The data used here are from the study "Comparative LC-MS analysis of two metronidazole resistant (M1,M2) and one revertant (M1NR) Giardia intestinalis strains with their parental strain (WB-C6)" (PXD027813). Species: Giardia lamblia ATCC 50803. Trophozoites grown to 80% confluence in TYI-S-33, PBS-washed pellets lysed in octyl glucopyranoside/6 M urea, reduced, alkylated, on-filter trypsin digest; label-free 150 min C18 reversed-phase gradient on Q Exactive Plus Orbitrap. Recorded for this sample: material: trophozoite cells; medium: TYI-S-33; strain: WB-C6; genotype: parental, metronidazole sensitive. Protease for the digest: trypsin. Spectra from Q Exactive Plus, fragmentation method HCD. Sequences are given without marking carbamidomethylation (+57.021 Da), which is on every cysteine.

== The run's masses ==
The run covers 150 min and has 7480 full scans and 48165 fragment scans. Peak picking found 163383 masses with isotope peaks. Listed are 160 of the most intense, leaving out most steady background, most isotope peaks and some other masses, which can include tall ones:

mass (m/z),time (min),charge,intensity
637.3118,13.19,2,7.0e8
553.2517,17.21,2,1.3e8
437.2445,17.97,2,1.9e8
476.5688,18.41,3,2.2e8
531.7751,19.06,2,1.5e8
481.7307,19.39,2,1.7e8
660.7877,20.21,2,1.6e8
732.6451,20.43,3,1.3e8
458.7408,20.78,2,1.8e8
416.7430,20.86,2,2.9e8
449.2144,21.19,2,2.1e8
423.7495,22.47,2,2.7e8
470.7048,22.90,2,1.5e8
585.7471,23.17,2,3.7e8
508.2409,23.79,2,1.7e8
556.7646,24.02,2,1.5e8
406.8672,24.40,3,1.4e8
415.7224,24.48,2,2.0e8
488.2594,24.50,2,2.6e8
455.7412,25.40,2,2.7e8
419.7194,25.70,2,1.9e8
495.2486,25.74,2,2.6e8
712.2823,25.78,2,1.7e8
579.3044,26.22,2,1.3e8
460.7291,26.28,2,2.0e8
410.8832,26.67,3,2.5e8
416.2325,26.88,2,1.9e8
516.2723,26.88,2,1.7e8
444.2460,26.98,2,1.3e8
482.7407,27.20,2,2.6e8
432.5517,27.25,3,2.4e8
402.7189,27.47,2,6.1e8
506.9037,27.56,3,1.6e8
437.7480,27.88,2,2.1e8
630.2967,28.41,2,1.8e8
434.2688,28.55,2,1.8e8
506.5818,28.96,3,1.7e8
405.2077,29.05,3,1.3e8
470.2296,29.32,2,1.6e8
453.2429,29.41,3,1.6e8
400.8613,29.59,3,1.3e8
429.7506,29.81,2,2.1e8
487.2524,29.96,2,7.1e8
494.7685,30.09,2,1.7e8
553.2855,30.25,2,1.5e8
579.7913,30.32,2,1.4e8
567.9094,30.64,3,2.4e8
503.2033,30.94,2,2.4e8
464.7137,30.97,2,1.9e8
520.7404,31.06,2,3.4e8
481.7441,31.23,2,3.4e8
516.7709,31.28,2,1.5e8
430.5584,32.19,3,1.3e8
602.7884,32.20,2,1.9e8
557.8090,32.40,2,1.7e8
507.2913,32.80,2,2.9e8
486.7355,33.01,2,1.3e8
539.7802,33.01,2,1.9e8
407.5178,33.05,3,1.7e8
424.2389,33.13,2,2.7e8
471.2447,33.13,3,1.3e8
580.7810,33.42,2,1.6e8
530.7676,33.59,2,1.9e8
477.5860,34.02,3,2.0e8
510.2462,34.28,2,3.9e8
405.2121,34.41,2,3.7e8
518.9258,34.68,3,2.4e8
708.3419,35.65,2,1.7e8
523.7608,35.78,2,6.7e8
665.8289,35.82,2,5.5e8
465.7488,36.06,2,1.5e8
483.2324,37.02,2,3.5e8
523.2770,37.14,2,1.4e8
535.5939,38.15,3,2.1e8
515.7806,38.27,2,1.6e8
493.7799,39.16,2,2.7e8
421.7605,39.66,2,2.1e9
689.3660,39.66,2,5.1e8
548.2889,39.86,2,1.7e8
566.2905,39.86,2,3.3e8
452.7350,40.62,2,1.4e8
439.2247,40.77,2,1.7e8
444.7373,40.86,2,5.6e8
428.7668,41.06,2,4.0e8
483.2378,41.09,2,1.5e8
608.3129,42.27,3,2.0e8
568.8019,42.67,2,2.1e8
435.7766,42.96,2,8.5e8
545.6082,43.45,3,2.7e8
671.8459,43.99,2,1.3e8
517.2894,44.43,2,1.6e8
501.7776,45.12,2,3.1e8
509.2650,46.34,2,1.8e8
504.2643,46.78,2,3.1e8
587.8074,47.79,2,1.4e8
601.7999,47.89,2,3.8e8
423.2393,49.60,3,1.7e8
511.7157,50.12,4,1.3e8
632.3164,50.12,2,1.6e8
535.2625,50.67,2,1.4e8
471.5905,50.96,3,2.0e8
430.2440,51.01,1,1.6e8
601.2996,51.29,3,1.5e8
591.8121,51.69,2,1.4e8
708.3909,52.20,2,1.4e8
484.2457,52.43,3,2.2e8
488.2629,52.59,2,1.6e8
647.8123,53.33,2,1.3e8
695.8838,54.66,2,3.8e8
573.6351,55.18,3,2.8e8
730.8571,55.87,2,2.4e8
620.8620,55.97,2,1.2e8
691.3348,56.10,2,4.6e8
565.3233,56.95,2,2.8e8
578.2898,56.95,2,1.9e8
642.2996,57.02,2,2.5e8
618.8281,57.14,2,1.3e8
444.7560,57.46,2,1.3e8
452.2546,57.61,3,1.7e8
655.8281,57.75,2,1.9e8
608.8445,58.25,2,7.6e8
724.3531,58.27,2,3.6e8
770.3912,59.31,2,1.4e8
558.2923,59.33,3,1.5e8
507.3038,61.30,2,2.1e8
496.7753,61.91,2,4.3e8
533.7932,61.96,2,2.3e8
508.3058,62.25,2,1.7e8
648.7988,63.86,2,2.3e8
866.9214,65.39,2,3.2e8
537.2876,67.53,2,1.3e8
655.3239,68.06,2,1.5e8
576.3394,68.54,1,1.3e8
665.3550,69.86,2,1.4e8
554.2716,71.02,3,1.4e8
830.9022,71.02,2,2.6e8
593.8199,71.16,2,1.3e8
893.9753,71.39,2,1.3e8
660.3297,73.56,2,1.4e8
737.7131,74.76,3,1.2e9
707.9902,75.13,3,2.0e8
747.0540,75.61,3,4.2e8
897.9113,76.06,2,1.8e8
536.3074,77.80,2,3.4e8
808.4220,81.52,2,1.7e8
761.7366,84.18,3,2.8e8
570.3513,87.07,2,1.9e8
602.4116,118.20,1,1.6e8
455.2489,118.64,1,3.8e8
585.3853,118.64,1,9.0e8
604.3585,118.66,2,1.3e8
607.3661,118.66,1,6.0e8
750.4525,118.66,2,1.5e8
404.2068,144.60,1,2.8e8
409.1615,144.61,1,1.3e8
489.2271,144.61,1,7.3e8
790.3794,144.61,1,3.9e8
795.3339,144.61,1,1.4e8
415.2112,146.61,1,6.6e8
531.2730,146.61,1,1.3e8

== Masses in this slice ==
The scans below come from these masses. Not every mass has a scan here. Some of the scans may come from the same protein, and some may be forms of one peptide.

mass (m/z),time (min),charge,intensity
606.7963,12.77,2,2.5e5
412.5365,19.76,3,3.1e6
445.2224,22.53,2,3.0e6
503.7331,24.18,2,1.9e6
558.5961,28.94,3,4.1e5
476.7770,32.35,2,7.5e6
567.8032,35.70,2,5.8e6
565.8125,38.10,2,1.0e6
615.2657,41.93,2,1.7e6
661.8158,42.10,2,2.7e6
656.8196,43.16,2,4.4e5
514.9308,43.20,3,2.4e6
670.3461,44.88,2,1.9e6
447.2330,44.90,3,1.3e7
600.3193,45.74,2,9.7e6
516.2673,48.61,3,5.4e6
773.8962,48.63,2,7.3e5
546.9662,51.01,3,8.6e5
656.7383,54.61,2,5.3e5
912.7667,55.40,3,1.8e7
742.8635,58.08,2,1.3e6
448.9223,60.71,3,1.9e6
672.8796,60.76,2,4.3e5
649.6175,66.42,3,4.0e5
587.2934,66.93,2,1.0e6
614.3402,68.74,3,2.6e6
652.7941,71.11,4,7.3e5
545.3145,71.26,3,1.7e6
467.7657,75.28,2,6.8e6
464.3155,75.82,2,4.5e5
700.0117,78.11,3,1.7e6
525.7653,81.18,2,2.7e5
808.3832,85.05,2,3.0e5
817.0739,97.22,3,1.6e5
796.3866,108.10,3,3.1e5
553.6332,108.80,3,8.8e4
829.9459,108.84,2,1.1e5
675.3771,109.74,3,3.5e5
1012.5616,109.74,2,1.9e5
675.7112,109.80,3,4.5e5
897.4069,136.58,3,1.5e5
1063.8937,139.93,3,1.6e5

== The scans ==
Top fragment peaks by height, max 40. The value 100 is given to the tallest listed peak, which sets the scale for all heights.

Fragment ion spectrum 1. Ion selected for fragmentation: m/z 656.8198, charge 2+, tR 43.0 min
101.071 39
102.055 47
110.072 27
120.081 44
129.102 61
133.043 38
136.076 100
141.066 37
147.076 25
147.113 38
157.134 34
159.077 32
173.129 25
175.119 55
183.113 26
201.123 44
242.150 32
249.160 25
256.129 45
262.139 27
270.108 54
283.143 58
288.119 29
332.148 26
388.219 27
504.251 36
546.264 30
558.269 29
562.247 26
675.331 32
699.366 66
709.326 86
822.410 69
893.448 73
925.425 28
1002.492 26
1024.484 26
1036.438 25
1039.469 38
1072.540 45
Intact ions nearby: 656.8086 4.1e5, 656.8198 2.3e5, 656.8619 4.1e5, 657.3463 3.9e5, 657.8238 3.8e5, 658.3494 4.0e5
Fragment ions: 136.076: imm Y; 283.143: a2; 175.119: y1; 102.055: imm E; 120.081: imm F; 101.071: imm Q; 504.251: y4; 1002.492: y8
Rank 1: YFEQQLSNQR
Estimated confidence: 90%
Could also be: -
Source protein: Uncharacterized protein (GL50803_006933, D3KHZ8)
Apparently also in the isolation window: SSVNSYLDANDK (2+, m/z 656.80): 147.113: y1; 262.139: y2; 562.247: y5; 675.331: y6; 925.425: y8; 1039.469: y9

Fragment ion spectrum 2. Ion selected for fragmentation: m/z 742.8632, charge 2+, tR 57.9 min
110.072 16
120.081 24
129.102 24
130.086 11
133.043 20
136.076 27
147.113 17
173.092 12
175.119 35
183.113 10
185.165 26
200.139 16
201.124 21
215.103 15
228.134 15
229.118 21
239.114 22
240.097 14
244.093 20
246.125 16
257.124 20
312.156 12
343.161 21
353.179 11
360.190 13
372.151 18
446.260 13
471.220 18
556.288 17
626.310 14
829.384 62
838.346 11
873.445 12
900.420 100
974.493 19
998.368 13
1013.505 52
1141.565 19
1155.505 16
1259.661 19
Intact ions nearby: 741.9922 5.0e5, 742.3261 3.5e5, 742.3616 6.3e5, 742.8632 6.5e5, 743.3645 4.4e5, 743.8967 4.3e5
Fragment ions: 900.420: y8; 829.384: y7; 1013.505: y9; 175.119: y1; 136.076: imm Y; 120.081: imm F; 343.161: b3; 257.124: QQ internal; 244.093: DQ internal; 1141.565: y10; 471.220: b4; 372.151: DQQ internal; 556.288: y4; 215.103: b2; 626.310: y11-H2O++
Rank 1: VDQQLASGEYFAR as its M+1 isotope
Estimated confidence: 99%
Could also be: -
Source protein: KRR1 small subunit processome component (GL50803_0012598, A8BM32)

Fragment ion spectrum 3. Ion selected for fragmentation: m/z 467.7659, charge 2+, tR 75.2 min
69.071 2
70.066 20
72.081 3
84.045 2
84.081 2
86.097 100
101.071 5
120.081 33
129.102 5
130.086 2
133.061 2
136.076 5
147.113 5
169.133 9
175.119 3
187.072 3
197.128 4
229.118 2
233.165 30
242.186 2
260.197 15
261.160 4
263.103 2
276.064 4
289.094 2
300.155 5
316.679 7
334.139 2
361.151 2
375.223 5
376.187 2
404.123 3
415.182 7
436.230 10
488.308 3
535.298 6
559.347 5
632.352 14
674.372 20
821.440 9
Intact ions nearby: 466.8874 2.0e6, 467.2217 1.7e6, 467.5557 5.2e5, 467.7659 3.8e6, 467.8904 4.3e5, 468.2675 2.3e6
Fragment ions: 86.097: imm L/I; 120.081: imm F; 233.165: a2; 674.372: y6; 260.197: y2; 821.440: y7; 415.182: DALD internal; 559.347: y5; 147.113: y1; 129.102: y1-H2O; 375.223: y3; 300.155: DAL internal; 261.160: b2; 187.072: DA internal; 488.308: y4; 376.187: b3; 334.139: FDA internal; 130.086: y1-NH3; 242.186: y2-H2O; 84.081: imm K-NH3; 229.118: LD internal; 263.103: FD internal
Rank 1: LFDALDLK
Estimated confidence: 99%
Could also be: -
Source protein: Farnesyl diphosphate synthase (GL50803_006633, A8B433)
Apparently also in the isolation window: DCQYSIPVFNR (3+, m/z 466.89): 175.119: y1; 276.064: b2; 404.123: b3; 436.230: y3; 535.298: y4; 632.352: y5

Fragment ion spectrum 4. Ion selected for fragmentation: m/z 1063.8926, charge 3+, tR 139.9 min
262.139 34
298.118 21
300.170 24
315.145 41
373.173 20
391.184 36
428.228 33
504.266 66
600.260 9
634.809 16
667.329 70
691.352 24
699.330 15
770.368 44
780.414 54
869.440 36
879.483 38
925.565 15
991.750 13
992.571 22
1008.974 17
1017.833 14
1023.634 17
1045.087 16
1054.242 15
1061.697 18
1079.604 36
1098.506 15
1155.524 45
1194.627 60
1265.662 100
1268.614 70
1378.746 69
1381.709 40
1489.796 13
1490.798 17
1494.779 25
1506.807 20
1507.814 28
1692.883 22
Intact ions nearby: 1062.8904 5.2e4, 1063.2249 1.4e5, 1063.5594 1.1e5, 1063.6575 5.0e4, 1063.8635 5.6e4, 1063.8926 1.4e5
Fragment ions: 1265.662: y11; 667.329: y5; 1268.614: b13; 1378.746: y12; 504.266: y4; 1194.627: y10; 780.414: y6; 1155.524: b12; 770.368: b8; 315.145: WQ internal; 879.483: y7; 1079.604: y9; 869.440: b9; 391.184: y3; 262.139: y2; 428.228: LWQ internal; 1507.814: y13 iso1; 1494.779: b15; 300.170: LW internal; 992.571: y8; 1692.883: y14; 373.173: y3-H2O; 1506.807: y13; 1045.087: y18++; 699.330: b7; 1098.506: b11
Rank 1: AVVGDEQAVNDGLILWQIADSLVLYLEDK as its M+3 isotope
Estimated confidence: 99%
Could also be: -
Source protein: Farnesyl diphosphate synthase (GL50803_006633, A8B433)

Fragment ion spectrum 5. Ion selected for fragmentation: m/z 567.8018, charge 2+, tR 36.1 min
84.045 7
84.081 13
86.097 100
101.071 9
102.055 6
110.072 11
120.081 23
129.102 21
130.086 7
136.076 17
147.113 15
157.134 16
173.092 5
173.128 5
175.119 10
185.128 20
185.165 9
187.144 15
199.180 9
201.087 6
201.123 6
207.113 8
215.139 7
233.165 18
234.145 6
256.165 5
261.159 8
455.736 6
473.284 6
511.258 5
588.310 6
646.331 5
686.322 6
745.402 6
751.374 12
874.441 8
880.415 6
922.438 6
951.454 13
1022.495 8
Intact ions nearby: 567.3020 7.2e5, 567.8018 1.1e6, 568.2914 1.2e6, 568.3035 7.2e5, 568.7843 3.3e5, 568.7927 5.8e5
Fragment ions: 86.097: imm L/I; 120.081: imm F; 129.102: y1-H2O; 233.165: a2; 136.076: imm Y; 147.113: y1; 84.081: imm K-NH3; 110.072: imm H; 101.071: imm Q; 874.441: y7; 261.159: b2; 130.086: y1-NH3; 84.045: imm E-H2O; 201.123: y2-NH3; 102.055: imm E; 745.402: y6; 646.331: y5; 511.258: y8++
Rank 1: IFEVYHQAK
Estimated confidence: 99%
Could also be: -
Source protein: Farnesyl diphosphate synthase (GL50803_006633, A8B433)
Apparently also in the isolation window: IAAEYDAQVR (2+, m/z 568.29): 175.119: y1; 185.128: b2; 256.165: b3; 473.284: y4; 588.310: y5; 751.374: y6; 880.415: y7; 951.454: y8; 1022.495: y9

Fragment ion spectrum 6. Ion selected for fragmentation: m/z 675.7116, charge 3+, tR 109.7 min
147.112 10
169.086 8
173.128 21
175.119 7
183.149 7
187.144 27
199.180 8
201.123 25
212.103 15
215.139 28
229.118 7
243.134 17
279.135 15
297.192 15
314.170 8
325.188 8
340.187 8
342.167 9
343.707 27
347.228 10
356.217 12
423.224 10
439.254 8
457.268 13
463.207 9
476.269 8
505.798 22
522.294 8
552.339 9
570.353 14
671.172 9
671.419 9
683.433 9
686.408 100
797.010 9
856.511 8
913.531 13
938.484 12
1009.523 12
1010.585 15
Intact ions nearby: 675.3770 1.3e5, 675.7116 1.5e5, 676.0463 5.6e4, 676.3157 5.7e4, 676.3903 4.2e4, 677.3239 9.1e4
Fragment ions: 686.408: y6; 215.139: b2; 187.144: a2; 343.707: y6++; 201.123: TV internal; 505.798: y10++; 173.128: TV-CO internal; 243.134: LE internal; 1010.585: y10; 212.103: PGG internal; 570.353: b5; 457.268: b4; 913.531: y9; 356.217: LLE internal; 147.112: y1; 347.228: y3; 552.339: b5-H2O; 683.433: b6; 325.188: PGGI internal; 439.254: b4-H2O; 856.511: y8; 476.269: y4; 340.187: PIE internal
Rank 1: TLLELIEDSPGGIPIETVK as its M+1 isotope
Estimated confidence: 99%
Could also be: -
Source protein: cyclin-dependent kinase (GL50803_0096616, A0A644F7R8)

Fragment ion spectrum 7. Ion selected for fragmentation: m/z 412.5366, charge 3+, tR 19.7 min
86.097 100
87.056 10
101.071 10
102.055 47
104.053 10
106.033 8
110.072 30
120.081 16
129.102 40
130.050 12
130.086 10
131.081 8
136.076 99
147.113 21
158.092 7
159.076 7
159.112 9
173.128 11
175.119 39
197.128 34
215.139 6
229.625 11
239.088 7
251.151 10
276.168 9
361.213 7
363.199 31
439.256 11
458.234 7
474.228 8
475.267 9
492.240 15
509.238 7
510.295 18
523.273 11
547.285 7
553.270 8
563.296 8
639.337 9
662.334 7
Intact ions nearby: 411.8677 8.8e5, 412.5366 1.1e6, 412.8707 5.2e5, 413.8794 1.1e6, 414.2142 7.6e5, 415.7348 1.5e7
Fragment ions: 86.097: imm L/I; 136.076: imm Y; 102.055: imm E; 175.119: y1; 110.072: imm H; 229.625: y4-NH3++; 87.056: imm N; 251.151: b2; 475.267: y4; 509.238: b4; 458.234: y4-NH3; 361.213: y3; 158.092: y1-NH3
Rank 1: IHEEYSNSVR as its M+2 isotope
Estimated confidence: 98%
Could also be: -
Source protein: Uncharacterized protein (GL50803_00115129, D3KH05)

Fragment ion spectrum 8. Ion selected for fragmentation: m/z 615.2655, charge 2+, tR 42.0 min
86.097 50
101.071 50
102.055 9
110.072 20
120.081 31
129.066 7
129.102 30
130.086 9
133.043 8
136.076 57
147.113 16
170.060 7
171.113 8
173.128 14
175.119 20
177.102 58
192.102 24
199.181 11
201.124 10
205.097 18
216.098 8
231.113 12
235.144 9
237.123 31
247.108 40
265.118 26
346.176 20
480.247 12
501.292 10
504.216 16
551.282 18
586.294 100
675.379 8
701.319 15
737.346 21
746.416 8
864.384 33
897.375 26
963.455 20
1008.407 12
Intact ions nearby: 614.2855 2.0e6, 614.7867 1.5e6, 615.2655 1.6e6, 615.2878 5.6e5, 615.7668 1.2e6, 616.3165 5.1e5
Fragment ions: 177.102: a2; 101.071: imm Q; 120.081: imm F; 129.102: y1-H2O; 897.375: y8; 737.346: y7; 551.282: y5; 205.097: b2; 504.216: y9-H2O++; 147.113: y1; 1008.407: y9-NH3; 480.247: y4; 102.055: imm E; 130.086: y1-NH3; 133.043: imm C(cam)
Rank 1: GFQCGEAGFEK
Estimated confidence: 99%
Could also be: -
Source protein: Tubulin gamma chain (GL50803_00114218, A0A644F0Y1)

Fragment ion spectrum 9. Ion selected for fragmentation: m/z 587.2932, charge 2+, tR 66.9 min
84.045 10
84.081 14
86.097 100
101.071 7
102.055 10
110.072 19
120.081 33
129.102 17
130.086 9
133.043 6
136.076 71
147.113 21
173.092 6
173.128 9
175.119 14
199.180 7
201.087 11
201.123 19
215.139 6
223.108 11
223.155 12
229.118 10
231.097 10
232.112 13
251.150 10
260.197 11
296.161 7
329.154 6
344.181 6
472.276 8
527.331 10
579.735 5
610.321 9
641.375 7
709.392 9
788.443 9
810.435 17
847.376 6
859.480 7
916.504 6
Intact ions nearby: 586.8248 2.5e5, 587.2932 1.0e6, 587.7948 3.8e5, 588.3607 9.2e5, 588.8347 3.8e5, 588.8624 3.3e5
Fragment ions: 136.076: imm Y; 147.113: y1; 129.102: y1-H2O; 810.435: y7; 84.081: imm K-NH3; 201.087: b2; 130.086: y1-NH3; 610.321: y5; 709.392: y6; 173.092: a2
Rank 1: (ac)-ASYTVSNYVK
Estimated confidence: 99%
Could also be: -
Source protein: Farnesyl diphosphate synthase (GL50803_006633, A8B433)

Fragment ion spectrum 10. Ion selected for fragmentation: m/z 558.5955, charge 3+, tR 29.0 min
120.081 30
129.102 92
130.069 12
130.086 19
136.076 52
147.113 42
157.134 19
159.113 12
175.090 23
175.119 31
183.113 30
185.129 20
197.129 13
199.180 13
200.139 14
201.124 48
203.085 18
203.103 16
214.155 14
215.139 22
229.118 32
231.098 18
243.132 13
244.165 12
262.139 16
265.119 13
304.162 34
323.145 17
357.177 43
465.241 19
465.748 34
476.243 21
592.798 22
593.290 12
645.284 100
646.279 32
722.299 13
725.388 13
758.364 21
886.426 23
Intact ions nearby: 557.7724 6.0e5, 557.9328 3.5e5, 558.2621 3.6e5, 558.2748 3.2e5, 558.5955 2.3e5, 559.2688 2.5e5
Fragment ions: 129.102: y1-H2O; 147.113: y1; 120.081: imm F; 476.243: y8++; 130.086: y1-NH3; 722.299: b6; 725.388: y6
Rank 1: FKDTDDPEDSTFKK as its M+1 isotope
Estimated confidence: 60%
Could also be: -
Source protein: cyclin-dependent kinase (GL50803_0096616, A0A644F7R8), if the peptide is right

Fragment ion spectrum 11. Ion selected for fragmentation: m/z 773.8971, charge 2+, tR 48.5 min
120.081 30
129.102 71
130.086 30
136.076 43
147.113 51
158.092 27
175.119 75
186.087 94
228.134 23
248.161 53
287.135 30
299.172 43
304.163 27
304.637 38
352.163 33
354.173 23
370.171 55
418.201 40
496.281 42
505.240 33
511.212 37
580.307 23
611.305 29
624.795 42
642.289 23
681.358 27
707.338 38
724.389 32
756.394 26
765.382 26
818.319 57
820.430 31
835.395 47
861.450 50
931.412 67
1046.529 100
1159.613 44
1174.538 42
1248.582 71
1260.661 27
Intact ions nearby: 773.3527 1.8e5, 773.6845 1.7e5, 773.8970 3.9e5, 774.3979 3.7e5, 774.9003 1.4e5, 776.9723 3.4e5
Fragment ions: 1046.529: y9; 186.087: b2; 129.102: y1-H2O; 370.171: b4-H2O; 248.161: y2; 147.113: y1; 861.450: y7; 1159.613: y10; 299.172: LGQ internal; 496.281: y4; 724.389: y6; 120.081: imm F; 130.086: y1-NH3; 287.135: b3; 611.305: y5; 1260.661: y11; 158.092: a2; 681.358: y12++; 765.382: precursor-NH3++; 580.307: y10++
Rank 1: ANTTLGQHLDTFTK
Estimated confidence: 99%
Could also be: -
Source protein: Farnesyl diphosphate synthase (GL50803_006633, A8B433)

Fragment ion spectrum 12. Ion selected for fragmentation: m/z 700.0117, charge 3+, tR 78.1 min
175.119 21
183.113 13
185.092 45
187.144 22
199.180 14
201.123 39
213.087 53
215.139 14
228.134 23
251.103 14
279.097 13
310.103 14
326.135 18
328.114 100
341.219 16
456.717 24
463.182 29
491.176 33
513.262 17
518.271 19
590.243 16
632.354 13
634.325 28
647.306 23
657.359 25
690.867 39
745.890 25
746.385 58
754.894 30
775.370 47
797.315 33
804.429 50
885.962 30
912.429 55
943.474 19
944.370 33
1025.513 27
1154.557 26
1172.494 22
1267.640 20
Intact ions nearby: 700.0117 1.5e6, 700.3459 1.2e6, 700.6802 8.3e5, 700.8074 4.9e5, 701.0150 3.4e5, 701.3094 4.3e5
Fragment ions: 328.114: b3; 746.385: y12-NH3++; 912.429: y7; 213.087: b2; 804.429: y13++; 775.370: y6; 185.092: a2; 690.867: y11++; 491.176: b4; 885.962: y14++; 754.894: y12++; 463.182: a4; 634.325: y10++; 1025.513: y8; 1154.557: y9; 745.890: y12-H2O++; 456.717: y7++; 228.134: VQ internal; 647.306: y5; 175.119: y1; 1267.640: y10; 943.474: y15++; 518.271: y4; 513.262: y8++; 341.219: VQL internal; 590.243: b5; 310.103: b3-H2O; 251.103: DY-CO internal; 279.097: DY internal
Rank 1: DPDYVQLLELHQESQQR
Estimated confidence: 99%
Could also be: -
Source protein: Acid phosphatase (GL50803_007556, E2RTX6)

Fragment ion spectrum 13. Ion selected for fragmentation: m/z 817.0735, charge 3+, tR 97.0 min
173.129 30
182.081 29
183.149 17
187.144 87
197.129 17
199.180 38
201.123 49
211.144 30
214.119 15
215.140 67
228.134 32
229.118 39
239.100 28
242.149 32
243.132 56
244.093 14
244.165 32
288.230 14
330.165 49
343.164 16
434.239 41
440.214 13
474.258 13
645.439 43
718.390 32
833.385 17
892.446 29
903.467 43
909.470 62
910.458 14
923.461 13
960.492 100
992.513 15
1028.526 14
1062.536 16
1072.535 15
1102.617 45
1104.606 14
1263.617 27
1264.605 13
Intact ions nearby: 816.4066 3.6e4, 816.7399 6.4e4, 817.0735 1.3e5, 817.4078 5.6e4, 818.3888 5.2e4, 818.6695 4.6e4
Fragment ions: 960.492: y10; 215.140: a2; 909.470: b8; 243.132: b2; 903.467: y9; 434.239: y3; 718.390: y6; 892.446: b8-NH3; 1263.617: y13; 343.164: ENV internal; 1072.535: b9; 440.214: PENV internal
Rank 1: ELINPENVYIDSTGGGAGNIWTK as its M+1 isotope
Estimated confidence: 90%
Could also be: -
Source protein: Tubulin gamma chain (GL50803_00114218, A0A644F0Y1)

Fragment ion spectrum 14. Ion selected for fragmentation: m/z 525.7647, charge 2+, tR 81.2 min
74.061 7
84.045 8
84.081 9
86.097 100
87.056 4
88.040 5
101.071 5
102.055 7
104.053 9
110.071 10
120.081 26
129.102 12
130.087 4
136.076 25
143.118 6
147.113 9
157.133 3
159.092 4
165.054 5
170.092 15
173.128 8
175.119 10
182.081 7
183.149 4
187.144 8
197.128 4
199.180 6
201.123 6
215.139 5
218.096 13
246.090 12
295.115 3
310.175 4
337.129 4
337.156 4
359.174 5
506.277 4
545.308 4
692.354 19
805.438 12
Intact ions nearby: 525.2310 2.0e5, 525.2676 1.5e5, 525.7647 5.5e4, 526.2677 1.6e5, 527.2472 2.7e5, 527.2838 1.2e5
Fragment ions: 86.097: imm L/I; 692.354: y5; 218.096: a2; 246.090: b2; 805.438: y6; 175.119: y1; 104.053: imm M; 173.128: LS-CO internal; 201.123: LS internal; 359.174: b3; 506.277: y4; 87.056: a1; 159.092: imm W
Rank 1: NMIWMLSR
Estimated confidence: 99%
Could also be: -
Source protein: KRR1 small subunit processome component (GL50803_0012598, A8BM32)

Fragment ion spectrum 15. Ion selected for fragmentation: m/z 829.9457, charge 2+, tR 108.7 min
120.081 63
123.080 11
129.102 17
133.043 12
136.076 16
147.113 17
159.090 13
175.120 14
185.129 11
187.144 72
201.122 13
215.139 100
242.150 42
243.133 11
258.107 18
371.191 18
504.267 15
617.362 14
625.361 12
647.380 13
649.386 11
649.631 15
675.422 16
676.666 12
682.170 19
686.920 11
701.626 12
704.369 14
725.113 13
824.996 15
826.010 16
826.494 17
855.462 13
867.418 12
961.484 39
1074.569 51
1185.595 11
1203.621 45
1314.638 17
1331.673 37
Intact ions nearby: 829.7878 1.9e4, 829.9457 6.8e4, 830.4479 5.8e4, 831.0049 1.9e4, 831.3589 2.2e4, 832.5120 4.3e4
Fragment ions: 215.139: b2; 187.144: a2; 1074.569: y9; 1203.621: y10; 242.150: IQ internal; 961.484: y8; 1331.673: y11; 371.191: IQE internal; 258.107: QE internal; 147.113: y1; 1314.638: y11-NH3; 129.102: y1-H2O; 504.267: y4; 201.122: SL internal; 1185.595: y10-H2O; 243.133: EL internal
Rank 1: TLIQELEQSLVEEK
Estimated confidence: 99%
Could also be: -
Source protein: Coiled-coil protein (GL50803_0016199, A8BQF9)

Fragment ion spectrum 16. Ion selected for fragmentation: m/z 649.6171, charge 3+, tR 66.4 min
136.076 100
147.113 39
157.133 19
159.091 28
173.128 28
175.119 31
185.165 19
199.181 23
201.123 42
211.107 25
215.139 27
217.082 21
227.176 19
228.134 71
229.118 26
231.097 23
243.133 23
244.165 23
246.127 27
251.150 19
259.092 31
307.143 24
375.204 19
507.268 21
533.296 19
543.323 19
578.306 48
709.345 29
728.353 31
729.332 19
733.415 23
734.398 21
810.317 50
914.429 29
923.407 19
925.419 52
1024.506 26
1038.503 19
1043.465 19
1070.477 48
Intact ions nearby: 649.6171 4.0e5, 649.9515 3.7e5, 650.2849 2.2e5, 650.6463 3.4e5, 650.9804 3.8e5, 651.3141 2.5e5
Fragment ions: 147.113: y1; 728.353: y6; 914.429: y7; 159.091: imm W; 307.143: y2; 217.082: b2; 729.332: y12++; 1043.465: y8
Rank 1: ESLCDGELEWGNHLCK
Estimated confidence: 90%
Could also be: -
Source protein: Uncharacterized protein (GL50803_00115129, D3KH05)

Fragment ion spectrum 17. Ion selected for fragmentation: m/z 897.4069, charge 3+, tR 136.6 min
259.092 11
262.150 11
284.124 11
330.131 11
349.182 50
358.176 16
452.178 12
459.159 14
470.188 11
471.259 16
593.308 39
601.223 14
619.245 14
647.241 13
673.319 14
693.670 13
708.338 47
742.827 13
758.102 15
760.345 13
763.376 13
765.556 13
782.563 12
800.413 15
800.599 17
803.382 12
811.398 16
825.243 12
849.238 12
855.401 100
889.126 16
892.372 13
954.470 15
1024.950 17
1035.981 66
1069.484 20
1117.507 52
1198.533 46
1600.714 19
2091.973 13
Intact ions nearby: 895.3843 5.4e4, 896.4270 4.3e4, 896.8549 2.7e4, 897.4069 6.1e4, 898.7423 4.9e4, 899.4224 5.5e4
Fragment ions: 855.401: y7; 1035.981: y18++; 349.182: y3; 708.338: y6; 1198.533: y10; 593.308: y5; 1069.484: y9; 1600.714: y14; 471.259: PPYI internal; 358.176: PPY internal; 954.470: y8; 601.223: b6-H2O; 673.319: PPYISD internal; 619.245: b6; 262.150: y2; 470.188: b5-H2O; 259.092: b2; 330.131: b3
Rank 1: EEAASMPPYISDSIEDVFDMLSSR as its M+1 isotope
Estimated confidence: 99%
Could also be: -
Source protein: Farnesyl diphosphate synthase (GL50803_006633, A8B433)

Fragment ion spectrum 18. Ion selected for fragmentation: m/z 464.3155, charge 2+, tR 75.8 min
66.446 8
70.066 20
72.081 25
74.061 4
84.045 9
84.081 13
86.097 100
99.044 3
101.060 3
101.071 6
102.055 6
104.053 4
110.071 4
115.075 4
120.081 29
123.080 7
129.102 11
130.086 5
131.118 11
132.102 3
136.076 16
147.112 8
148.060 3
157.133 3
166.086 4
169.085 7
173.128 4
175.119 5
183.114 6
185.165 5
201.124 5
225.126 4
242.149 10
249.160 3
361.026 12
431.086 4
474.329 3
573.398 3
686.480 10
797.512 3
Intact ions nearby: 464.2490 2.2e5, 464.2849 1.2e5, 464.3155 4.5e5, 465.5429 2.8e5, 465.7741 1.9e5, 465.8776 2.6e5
Fragment ions: 86.097: imm L/I; 72.081: imm V; 84.081: imm K-NH3; 129.102: y1-H2O; 242.149: b2; 686.480: y6; 84.045: imm Q-NH3; 147.112: y1; 101.071: imm Q; 183.114: VT-H2O internal; 201.124: VT internal; 130.086: y1-NH3; 74.061: imm T; 225.126: b2-NH3; 173.128: VT-CO internal; 474.329: y4; 797.512: y7-NH3; 573.398: y5
Rank 1: LQLVTLLK
Estimated confidence: 99%
Could also be: -
Source protein: Uncharacterized protein (GL50803_006933, D3KHZ8)

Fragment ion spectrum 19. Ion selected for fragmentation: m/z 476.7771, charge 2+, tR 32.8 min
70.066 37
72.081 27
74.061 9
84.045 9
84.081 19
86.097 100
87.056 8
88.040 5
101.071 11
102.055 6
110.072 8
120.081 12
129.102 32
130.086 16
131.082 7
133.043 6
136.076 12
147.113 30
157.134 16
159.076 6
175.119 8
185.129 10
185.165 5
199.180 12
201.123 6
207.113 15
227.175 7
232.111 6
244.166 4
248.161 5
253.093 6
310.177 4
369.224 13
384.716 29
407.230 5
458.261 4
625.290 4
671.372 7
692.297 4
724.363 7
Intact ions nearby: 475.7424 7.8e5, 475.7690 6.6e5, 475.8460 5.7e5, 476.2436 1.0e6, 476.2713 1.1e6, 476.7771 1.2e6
Fragment ions: no assignments
Rank 1: no peptide assigned

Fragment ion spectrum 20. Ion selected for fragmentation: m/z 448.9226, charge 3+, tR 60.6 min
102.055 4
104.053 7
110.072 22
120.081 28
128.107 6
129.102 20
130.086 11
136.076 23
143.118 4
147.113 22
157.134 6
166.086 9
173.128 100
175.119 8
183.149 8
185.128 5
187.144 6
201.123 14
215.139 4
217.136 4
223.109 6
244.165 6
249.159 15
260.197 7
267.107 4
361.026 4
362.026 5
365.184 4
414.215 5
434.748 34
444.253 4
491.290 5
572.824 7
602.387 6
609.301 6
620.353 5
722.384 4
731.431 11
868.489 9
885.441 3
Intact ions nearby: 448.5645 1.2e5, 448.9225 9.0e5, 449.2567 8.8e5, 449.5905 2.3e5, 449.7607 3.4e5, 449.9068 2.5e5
Fragment ions: 173.128: a2; 434.748: y8++; 136.076: imm Y; 110.072: imm H; 147.113: y1; 129.102: y1-H2O; 201.123: b2; 130.086: y1-NH3; 731.431: y7; 868.489: y8; 260.197: y2; 572.824: y10++; 187.144: y3++; 157.134: AL-CO internal; 602.387: y6; 414.215: YIH internal; 185.128: AL internal; 620.353: y11-H2O++; 491.290: y9++; 267.107: HE internal; 102.055: imm E
Rank 1: SIYIHEASALLK
Estimated confidence: 99%
Could also be: -
Source protein: Farnesyl diphosphate synthase (GL50803_006633, A8B433)

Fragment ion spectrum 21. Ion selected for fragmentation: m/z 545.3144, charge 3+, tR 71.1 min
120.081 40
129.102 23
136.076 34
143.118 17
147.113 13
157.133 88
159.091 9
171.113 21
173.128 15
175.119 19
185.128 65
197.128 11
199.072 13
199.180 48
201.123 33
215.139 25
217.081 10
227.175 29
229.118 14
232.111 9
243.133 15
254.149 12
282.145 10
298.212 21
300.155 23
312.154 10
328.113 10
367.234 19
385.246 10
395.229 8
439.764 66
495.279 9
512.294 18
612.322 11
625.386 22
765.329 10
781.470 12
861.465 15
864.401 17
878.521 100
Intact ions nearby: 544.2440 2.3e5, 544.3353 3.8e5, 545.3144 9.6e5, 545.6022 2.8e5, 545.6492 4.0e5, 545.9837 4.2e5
Fragment ions: 878.521: y8; 157.133: a2; 439.764: y8++; 185.128: b2; 199.180: IL-CO internal; 201.123: IS internal; 227.175: IL internal; 298.212: b3; 175.119: y1; 367.234: PGVI internal; 512.294: y4; 173.128: IS-CO internal; 229.118: LD internal; 199.072: DT-H2O internal; 781.470: y7; 254.149: PGV internal; 612.322: y11++; 217.081: DT internal; 495.279: y9-H2O++
Rank 1: AILLDTEPGVISHIR
Estimated confidence: 99%
Could also be: -
Source protein: Tubulin gamma chain (GL50803_00114218, A0A644F0Y1)

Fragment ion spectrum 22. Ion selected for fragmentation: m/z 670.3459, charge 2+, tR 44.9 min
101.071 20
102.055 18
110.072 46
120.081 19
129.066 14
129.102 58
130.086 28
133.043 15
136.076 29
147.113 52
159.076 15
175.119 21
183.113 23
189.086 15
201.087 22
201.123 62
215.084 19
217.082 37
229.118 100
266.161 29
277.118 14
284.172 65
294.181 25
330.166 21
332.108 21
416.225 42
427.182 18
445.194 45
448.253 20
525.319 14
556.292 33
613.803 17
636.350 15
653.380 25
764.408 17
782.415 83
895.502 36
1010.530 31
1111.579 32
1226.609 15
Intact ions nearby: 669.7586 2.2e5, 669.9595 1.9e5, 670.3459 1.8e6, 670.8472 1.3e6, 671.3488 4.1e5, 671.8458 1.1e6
Fragment ions: 229.118: b2; 782.415: y6; 284.172: y2; 201.123: a2; 129.102: y1-H2O; 147.113: y1; 110.072: imm H; 445.194: b4; 217.082: DT internal; 895.502: y7; 556.292: y9++; 1111.579: y9; 1010.530: y8; 266.161: y2-H2O; 130.086: y1-NH3; 653.380: y5; 332.108: DTD internal; 330.166: b3; 448.253: y7++; 101.071: imm Q; 427.182: b4-H2O; 102.055: imm E; 613.803: y10++; 764.408: y6-H2O; 1226.609: y10; 189.086: DT-CO internal; 636.350: y5-NH3; 525.319: y4
Rank 1: LDTDIEQQIHK
Estimated confidence: 99%
Could also be: -
Source protein: Farnesyl diphosphate synthase (GL50803_006633, A8B433)

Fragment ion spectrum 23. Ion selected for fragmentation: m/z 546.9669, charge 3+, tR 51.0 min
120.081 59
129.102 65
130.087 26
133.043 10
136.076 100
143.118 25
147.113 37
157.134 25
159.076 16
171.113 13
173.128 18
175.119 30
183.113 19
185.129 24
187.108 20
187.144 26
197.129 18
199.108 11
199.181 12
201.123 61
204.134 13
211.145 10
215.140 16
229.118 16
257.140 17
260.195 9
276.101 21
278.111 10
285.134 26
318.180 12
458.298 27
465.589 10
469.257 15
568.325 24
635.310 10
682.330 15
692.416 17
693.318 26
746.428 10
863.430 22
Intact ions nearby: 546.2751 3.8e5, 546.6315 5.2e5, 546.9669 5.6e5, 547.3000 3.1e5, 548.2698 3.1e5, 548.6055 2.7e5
Fragment ions: 136.076: imm Y; 129.102: y1-H2O; 120.081: imm F; 147.113: y1; 458.298: y4; 130.087: y1-NH3; 285.134: b2; 568.325: b5; 692.416: y6; 257.140: a2; 469.257: b4; 260.195: y2
Rank 1: HFLAVYNTPHPTLK as its M+1 isotope
Estimated confidence: 99%
Could also be: -
Source protein: Acid phosphatase (GL50803_007556, E2RTX6)

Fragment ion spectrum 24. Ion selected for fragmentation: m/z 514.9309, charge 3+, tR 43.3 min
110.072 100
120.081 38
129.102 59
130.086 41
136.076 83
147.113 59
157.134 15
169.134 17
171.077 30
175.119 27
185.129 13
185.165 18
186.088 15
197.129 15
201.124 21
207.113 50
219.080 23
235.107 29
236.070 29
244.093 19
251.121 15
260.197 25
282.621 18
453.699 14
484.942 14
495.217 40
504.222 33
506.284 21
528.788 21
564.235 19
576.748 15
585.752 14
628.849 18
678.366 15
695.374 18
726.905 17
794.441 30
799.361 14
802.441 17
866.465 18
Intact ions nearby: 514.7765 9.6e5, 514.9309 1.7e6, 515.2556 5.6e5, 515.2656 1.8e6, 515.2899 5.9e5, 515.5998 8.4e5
Fragment ions: 110.072: imm H; 136.076: imm Y; 129.102: y1-H2O; 147.113: y1; 130.086: y1-NH3; 495.217: b9-H2O++; 504.222: b9++; 260.197: y2; 564.235: b5; 282.621: b5++; 866.465: y7; 576.748: b10-H2O++; 453.699: b8++; 585.752: b10++
Rank 1: HTMGHLNDTYILK
Estimated confidence: 99%
Could also be: -
Source protein: Farnesyl diphosphate synthase (GL50803_006633, A8B433)

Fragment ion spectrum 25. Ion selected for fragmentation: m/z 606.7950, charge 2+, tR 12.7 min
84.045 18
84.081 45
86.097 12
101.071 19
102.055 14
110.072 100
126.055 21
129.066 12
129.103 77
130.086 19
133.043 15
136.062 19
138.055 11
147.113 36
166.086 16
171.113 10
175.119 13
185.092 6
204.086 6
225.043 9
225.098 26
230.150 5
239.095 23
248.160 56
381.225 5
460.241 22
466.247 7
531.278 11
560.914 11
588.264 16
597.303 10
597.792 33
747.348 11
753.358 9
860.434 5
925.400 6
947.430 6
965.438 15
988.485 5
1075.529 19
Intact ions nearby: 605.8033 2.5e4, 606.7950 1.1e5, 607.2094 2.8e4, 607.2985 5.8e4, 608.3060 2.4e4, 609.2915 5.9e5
Fragment ions: 110.072: imm H; 129.103: y1-H2O; 248.160: y2; 84.081: imm K-NH3; 147.113: y1; 597.792: precursor-H2O++; 225.098: b2; 460.241: y4; 1075.529: y10; 101.071: imm Q; 130.086: y1-NH3; 84.045: imm E-H2O; 965.438: b9; 102.055: imm E; 86.097: imm L/I; 531.278: y5; 747.348: y7; 753.358: b7; 466.247: b4; 947.430: b9-H2O; 988.485: y9; 860.434: y8; 230.150: y2-H2O
Rank 1: HSQISEAPDTK
Estimated confidence: 99%
Could also be: -
Source protein: 5'-3' exoribonuclease 2 (GL50803_0024133, A8BDL3)

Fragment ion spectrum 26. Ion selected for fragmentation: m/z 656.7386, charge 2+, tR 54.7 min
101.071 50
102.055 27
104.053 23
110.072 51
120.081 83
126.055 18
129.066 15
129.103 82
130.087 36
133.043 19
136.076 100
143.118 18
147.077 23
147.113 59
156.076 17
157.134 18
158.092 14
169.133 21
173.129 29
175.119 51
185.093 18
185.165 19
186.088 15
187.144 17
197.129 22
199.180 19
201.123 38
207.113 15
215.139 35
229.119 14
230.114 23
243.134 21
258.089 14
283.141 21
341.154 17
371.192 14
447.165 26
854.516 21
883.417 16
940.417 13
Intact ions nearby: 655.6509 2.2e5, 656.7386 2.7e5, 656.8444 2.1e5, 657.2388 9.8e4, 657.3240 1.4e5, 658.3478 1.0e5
Fragment ions: no assignments
Rank 1: not identified

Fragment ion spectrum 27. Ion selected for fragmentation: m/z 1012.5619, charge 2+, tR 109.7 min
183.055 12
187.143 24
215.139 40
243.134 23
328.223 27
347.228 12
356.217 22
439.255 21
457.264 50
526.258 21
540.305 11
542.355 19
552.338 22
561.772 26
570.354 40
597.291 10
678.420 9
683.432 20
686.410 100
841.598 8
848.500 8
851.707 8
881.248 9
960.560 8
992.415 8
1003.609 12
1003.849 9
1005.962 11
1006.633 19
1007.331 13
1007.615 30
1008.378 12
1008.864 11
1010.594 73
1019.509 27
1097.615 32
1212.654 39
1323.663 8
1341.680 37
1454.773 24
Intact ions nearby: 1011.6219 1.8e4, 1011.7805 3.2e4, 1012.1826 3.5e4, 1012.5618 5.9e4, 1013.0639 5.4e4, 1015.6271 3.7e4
Fragment ions: 686.410: y6; 1010.594: y10; 457.264: b4; 570.354: b5; 215.139: b2; 1212.654: y12; 1341.680: y13; 1097.615: y11; 328.223: b3; 187.143: a2; 1454.773: y14; 243.134: LE internal; 356.217: LLE internal; 552.338: b5-H2O; 439.255: b4-H2O; 683.432: b6; 542.355: a5; 347.228: y3; 540.305: y11-H2O++; 1323.663: y13-H2O
Rank 1: TLLELIEDSPGGIPIETVK
Estimated confidence: 99%
Could also be: -
Source protein: cyclin-dependent kinase (GL50803_0096616, A0A644F7R8)

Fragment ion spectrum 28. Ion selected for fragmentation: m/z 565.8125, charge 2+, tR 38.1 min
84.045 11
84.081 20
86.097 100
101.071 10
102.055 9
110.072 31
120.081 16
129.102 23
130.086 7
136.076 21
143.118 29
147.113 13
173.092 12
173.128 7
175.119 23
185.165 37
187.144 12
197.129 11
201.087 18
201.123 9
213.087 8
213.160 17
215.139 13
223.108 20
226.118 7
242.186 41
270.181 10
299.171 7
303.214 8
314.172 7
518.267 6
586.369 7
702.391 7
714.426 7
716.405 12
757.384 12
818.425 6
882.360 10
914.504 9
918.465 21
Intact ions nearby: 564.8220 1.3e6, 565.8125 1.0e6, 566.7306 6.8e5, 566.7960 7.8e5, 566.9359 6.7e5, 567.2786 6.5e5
Fragment ions: 86.097: imm L/I; 185.165: a2; 175.119: y1; 918.465: y8; 213.160: b2; 84.045: imm Q-NH3; 101.071: imm Q; 702.391: y6; 518.267: y4
Rank 1: IVTDALQQSR
Estimated confidence: 90%
Could also be: -
Source protein: Uncharacterized protein (GL50803_006933, D3KHZ8)

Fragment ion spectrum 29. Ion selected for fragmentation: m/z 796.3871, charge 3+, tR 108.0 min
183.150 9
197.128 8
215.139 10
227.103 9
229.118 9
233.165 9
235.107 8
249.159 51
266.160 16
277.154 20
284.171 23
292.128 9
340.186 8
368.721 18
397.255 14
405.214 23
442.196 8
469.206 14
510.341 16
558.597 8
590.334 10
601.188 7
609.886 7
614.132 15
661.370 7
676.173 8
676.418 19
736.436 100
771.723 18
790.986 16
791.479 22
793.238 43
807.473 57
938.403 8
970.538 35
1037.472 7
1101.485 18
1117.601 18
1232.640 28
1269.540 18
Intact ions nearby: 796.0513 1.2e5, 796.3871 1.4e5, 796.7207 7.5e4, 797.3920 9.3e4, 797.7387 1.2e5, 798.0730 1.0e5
Fragment ions: 736.436: y6; 807.473: y7; 249.159: a2; 970.538: y8; 1232.640: y10; 284.171: y2; 405.214: b3; 277.154: b2; 1117.601: y9; 1269.540: b10; 368.721: y6++; 510.341: y4; 266.160: y2-H2O; 397.255: y3; 292.128: YQ internal; 229.118: LD internal; 227.103: PE internal; 235.107: YA internal; 340.186: PEI internal
Rank 1: LYQMQDDFLDFYAPEILHK as its M+1 isotope
Estimated confidence: 99%
Could also be: -
Source protein: Farnesyl diphosphate synthase (GL50803_006633, A8B433)

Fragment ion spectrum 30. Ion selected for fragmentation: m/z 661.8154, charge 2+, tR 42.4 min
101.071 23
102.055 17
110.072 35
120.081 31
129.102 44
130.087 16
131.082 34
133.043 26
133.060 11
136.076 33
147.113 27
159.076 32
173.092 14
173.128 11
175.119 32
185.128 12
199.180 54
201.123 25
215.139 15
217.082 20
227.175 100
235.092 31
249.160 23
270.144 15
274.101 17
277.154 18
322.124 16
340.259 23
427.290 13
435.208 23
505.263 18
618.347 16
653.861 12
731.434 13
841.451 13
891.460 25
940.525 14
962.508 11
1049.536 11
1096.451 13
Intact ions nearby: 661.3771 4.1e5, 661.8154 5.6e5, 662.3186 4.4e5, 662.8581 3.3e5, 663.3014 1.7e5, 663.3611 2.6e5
Fragment ions: no assignments
Rank 1: unidentified

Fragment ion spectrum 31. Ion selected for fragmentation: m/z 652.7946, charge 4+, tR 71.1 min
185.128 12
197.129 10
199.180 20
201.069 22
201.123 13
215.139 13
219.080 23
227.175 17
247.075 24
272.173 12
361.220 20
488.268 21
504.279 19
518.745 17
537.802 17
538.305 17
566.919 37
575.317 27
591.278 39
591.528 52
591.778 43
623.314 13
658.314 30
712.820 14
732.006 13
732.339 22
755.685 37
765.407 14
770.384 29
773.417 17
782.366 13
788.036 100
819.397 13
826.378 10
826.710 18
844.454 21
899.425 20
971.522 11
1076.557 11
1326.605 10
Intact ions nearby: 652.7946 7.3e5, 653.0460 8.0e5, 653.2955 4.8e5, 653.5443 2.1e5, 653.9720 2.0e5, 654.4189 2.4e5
Fragment ions: 788.036: y20+++; 591.528: y20++++ iso1; 591.778: y20++++ iso2; 591.278: y20++++; 755.685: y19+++; 770.384: y6; 247.075: b2; 219.080: a2; 732.339: y18+++ iso1; 361.220: y3; 899.425: y7; 826.710: y21+++ iso1; 518.745: y8++; 712.820: y11++; 623.314: y5; 732.006: y18+++; 826.378: y21+++
Rank 1: MDPAERPSATQCLDHEFFDSVR
Estimated confidence: 90%
Could also be: -
Source protein: cyclin-dependent kinase (GL50803_0096616, A0A644F7R8)

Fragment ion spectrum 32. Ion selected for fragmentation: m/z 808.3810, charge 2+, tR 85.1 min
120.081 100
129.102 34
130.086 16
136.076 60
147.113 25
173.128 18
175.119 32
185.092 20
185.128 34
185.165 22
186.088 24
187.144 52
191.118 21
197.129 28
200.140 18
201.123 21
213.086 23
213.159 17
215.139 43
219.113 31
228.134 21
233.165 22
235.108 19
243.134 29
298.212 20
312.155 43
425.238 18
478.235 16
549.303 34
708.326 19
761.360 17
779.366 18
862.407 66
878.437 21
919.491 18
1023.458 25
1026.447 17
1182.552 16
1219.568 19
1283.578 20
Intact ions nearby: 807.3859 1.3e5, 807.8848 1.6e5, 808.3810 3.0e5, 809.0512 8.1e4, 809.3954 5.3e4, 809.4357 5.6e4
Fragment ions: 120.081: imm F; 175.119: y1; 219.113: b2; 1023.458: y8; 191.118: a2; 761.360: y6
Rank 1: AFITSAFDLCPSER as its M+2 isotope
Estimated confidence: 30%
Could also be: -
Source protein: Uncharacterized protein (GL50803_00115129, D3KH05), if the peptide is right

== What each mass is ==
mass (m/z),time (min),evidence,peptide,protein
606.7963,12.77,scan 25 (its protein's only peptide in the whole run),HSQISEAPDTK,5'-3' exoribonuclease 2 (A8BDL3) (rests on one peptide)
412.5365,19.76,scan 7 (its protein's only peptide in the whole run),IHEEYSNSVR as its M+2 isotope,Uncharacterized protein (D3KH05) (rests on one peptide)
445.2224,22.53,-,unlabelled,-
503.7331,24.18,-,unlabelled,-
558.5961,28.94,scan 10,FKDTDDPEDSTFKK as its M+1 isotope (uncertain),"cyclin-dependent kinase (A0A644F7R8), if the peptide is right"
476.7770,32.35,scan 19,unlabelled,-
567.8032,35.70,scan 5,IFEVYHQAK,Farnesyl diphosphate synthase (A8B433)
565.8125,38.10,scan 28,IVTDALQQSR,Uncharacterized protein (D3KHZ8)
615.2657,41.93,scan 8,GFQCGEAGFEK,GL50803_00114218
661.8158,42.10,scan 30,unlabelled,-
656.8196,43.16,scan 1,YFEQQLSNQR,Uncharacterized protein (D3KHZ8)
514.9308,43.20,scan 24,HTMGHLNDTYILK,Farnesyl diphosphate synthase (A8B433)
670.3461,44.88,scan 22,LDTDIEQQIHK,Farnesyl diphosphate synthase (A8B433)
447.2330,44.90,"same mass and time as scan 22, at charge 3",LDTDIEQQIHK,Farnesyl diphosphate synthase (A8B433)
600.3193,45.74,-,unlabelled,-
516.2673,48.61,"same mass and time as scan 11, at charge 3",ANTTLGQHLDTFTK,Farnesyl diphosphate synthase (A8B433)
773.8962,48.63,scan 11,ANTTLGQHLDTFTK,Farnesyl diphosphate synthase (A8B433)
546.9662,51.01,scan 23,HFLAVYNTPHPTLK as its M+1 isotope,Acid phosphatase (E2RTX6)
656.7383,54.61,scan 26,unlabelled,-
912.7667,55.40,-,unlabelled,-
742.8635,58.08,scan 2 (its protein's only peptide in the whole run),VDQQLASGEYFAR as its M+1 isotope,KRR1 small subunit processome component (A8BM32) (rests on one peptide)
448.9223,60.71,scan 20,SIYIHEASALLK,Farnesyl diphosphate synthase (A8B433)
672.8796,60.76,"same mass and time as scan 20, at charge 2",SIYIHEASALLK,Farnesyl diphosphate synthase (A8B433)
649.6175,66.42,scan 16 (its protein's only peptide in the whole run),ESLCDGELEWGNHLCK,Uncharacterized protein (D3KH05) (rests on one peptide)
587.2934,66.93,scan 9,(ac)-ASYTVSNYVK,Farnesyl diphosphate synthase (A8B433)
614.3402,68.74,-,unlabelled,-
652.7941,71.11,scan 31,MDPAERPSATQCLDHEFFDSVR,cyclin-dependent kinase (A0A644F7R8)
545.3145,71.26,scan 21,AILLDTEPGVISHIR,GL50803_00114218
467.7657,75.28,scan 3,LFDALDLK,Farnesyl diphosphate synthase (A8B433)
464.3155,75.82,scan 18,LQLVTLLK,Uncharacterized protein (D3KHZ8)
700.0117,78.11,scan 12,DPDYVQLLELHQESQQR,Acid phosphatase (E2RTX6)
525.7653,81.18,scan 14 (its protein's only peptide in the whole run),NMIWMLSR,KRR1 small subunit processome component (A8BM32) (rests on one peptide)
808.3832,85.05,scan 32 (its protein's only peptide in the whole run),AFITSAFDLCPSER as its M+2 isotope (only a guess),"Uncharacterized protein (D3KH05), if the peptide is right (rests on one peptide)"
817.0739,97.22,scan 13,ELINPENVYIDSTGGGAGNIWTK as its M+1 isotope,GL50803_00114218
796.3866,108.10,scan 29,LYQMQDDFLDFYAPEILHK as its M+1 isotope,Farnesyl diphosphate synthase (A8B433)
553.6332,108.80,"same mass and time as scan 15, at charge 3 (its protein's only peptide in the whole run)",TLIQELEQSLVEEK,Coiled-coil protein (A8BQF9) (rests on one peptide)
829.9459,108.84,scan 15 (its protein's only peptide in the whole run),TLIQELEQSLVEEK,Coiled-coil protein (A8BQF9) (rests on one peptide)
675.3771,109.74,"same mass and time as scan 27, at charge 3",TLLELIEDSPGGIPIETVK,cyclin-dependent kinase (A0A644F7R8)
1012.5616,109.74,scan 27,TLLELIEDSPGGIPIETVK,cyclin-dependent kinase (A0A644F7R8)
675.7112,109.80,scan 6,TLLELIEDSPGGIPIETVK as its M+1 isotope,cyclin-dependent kinase (A0A644F7R8)
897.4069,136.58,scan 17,EEAASMPPYISDSIEDVFDMLSSR as its M+1 isotope,Farnesyl diphosphate synthase (A8B433)
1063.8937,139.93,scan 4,AVVGDEQAVNDGLILWQIADSLVLYLEDK as its M+3 isotope,Farnesyl diphosphate synthase (A8B433)

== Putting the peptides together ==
- Scans 1, 18 and 28: 3 peptides of Uncharacterized protein (GL50803_006933, D3KHZ8). These scans cover residues 168-175, 679-688 and 791-800 of its 1205 residues.
- Scans 2 and 14: 2 peptides of KRR1 small subunit processome component (GL50803_0012598, A8BM32). These scans cover residues 114-121 and 271-283 of its 328 residues.
- Scans 3, 4, 5, 9, 11, 17, 20, 22, 24 and 29: 10 peptides of Farnesyl diphosphate synthase (GL50803_006633, A8B433). These scans cover residues 2-11, 137-165, 172-194, 200-212, 262-272, 280-298, 351-370 and 374-397 of its 407 residues.
- Scans 6, 27 and 31: 2 peptides of cyclin-dependent kinase (GL50803_0096616, A0A644F7R8). These scans cover residues 88-106 and 287-308 of its 542 residues. Scan 10 may belong here too.
- Scans 7 and 16: 2 peptides of Uncharacterized protein (GL50803_00115129, D3KH05). These scans cover residues 349-364 and 758-767 of its 1263 residues. Scan 32 may belong here too.
- Scans 8, 13 and 21: 3 peptides of Tubulin gamma chain (GL50803_00114218, A0A644F0Y1). These scans cover residues 64-78 and 84-117 of its 472 residues.
- Scans 12 and 23: 2 peptides of Acid phosphatase (GL50803_007556, E2RTX6). These scans cover residues 64-77 and 186-202 of its 400 residues.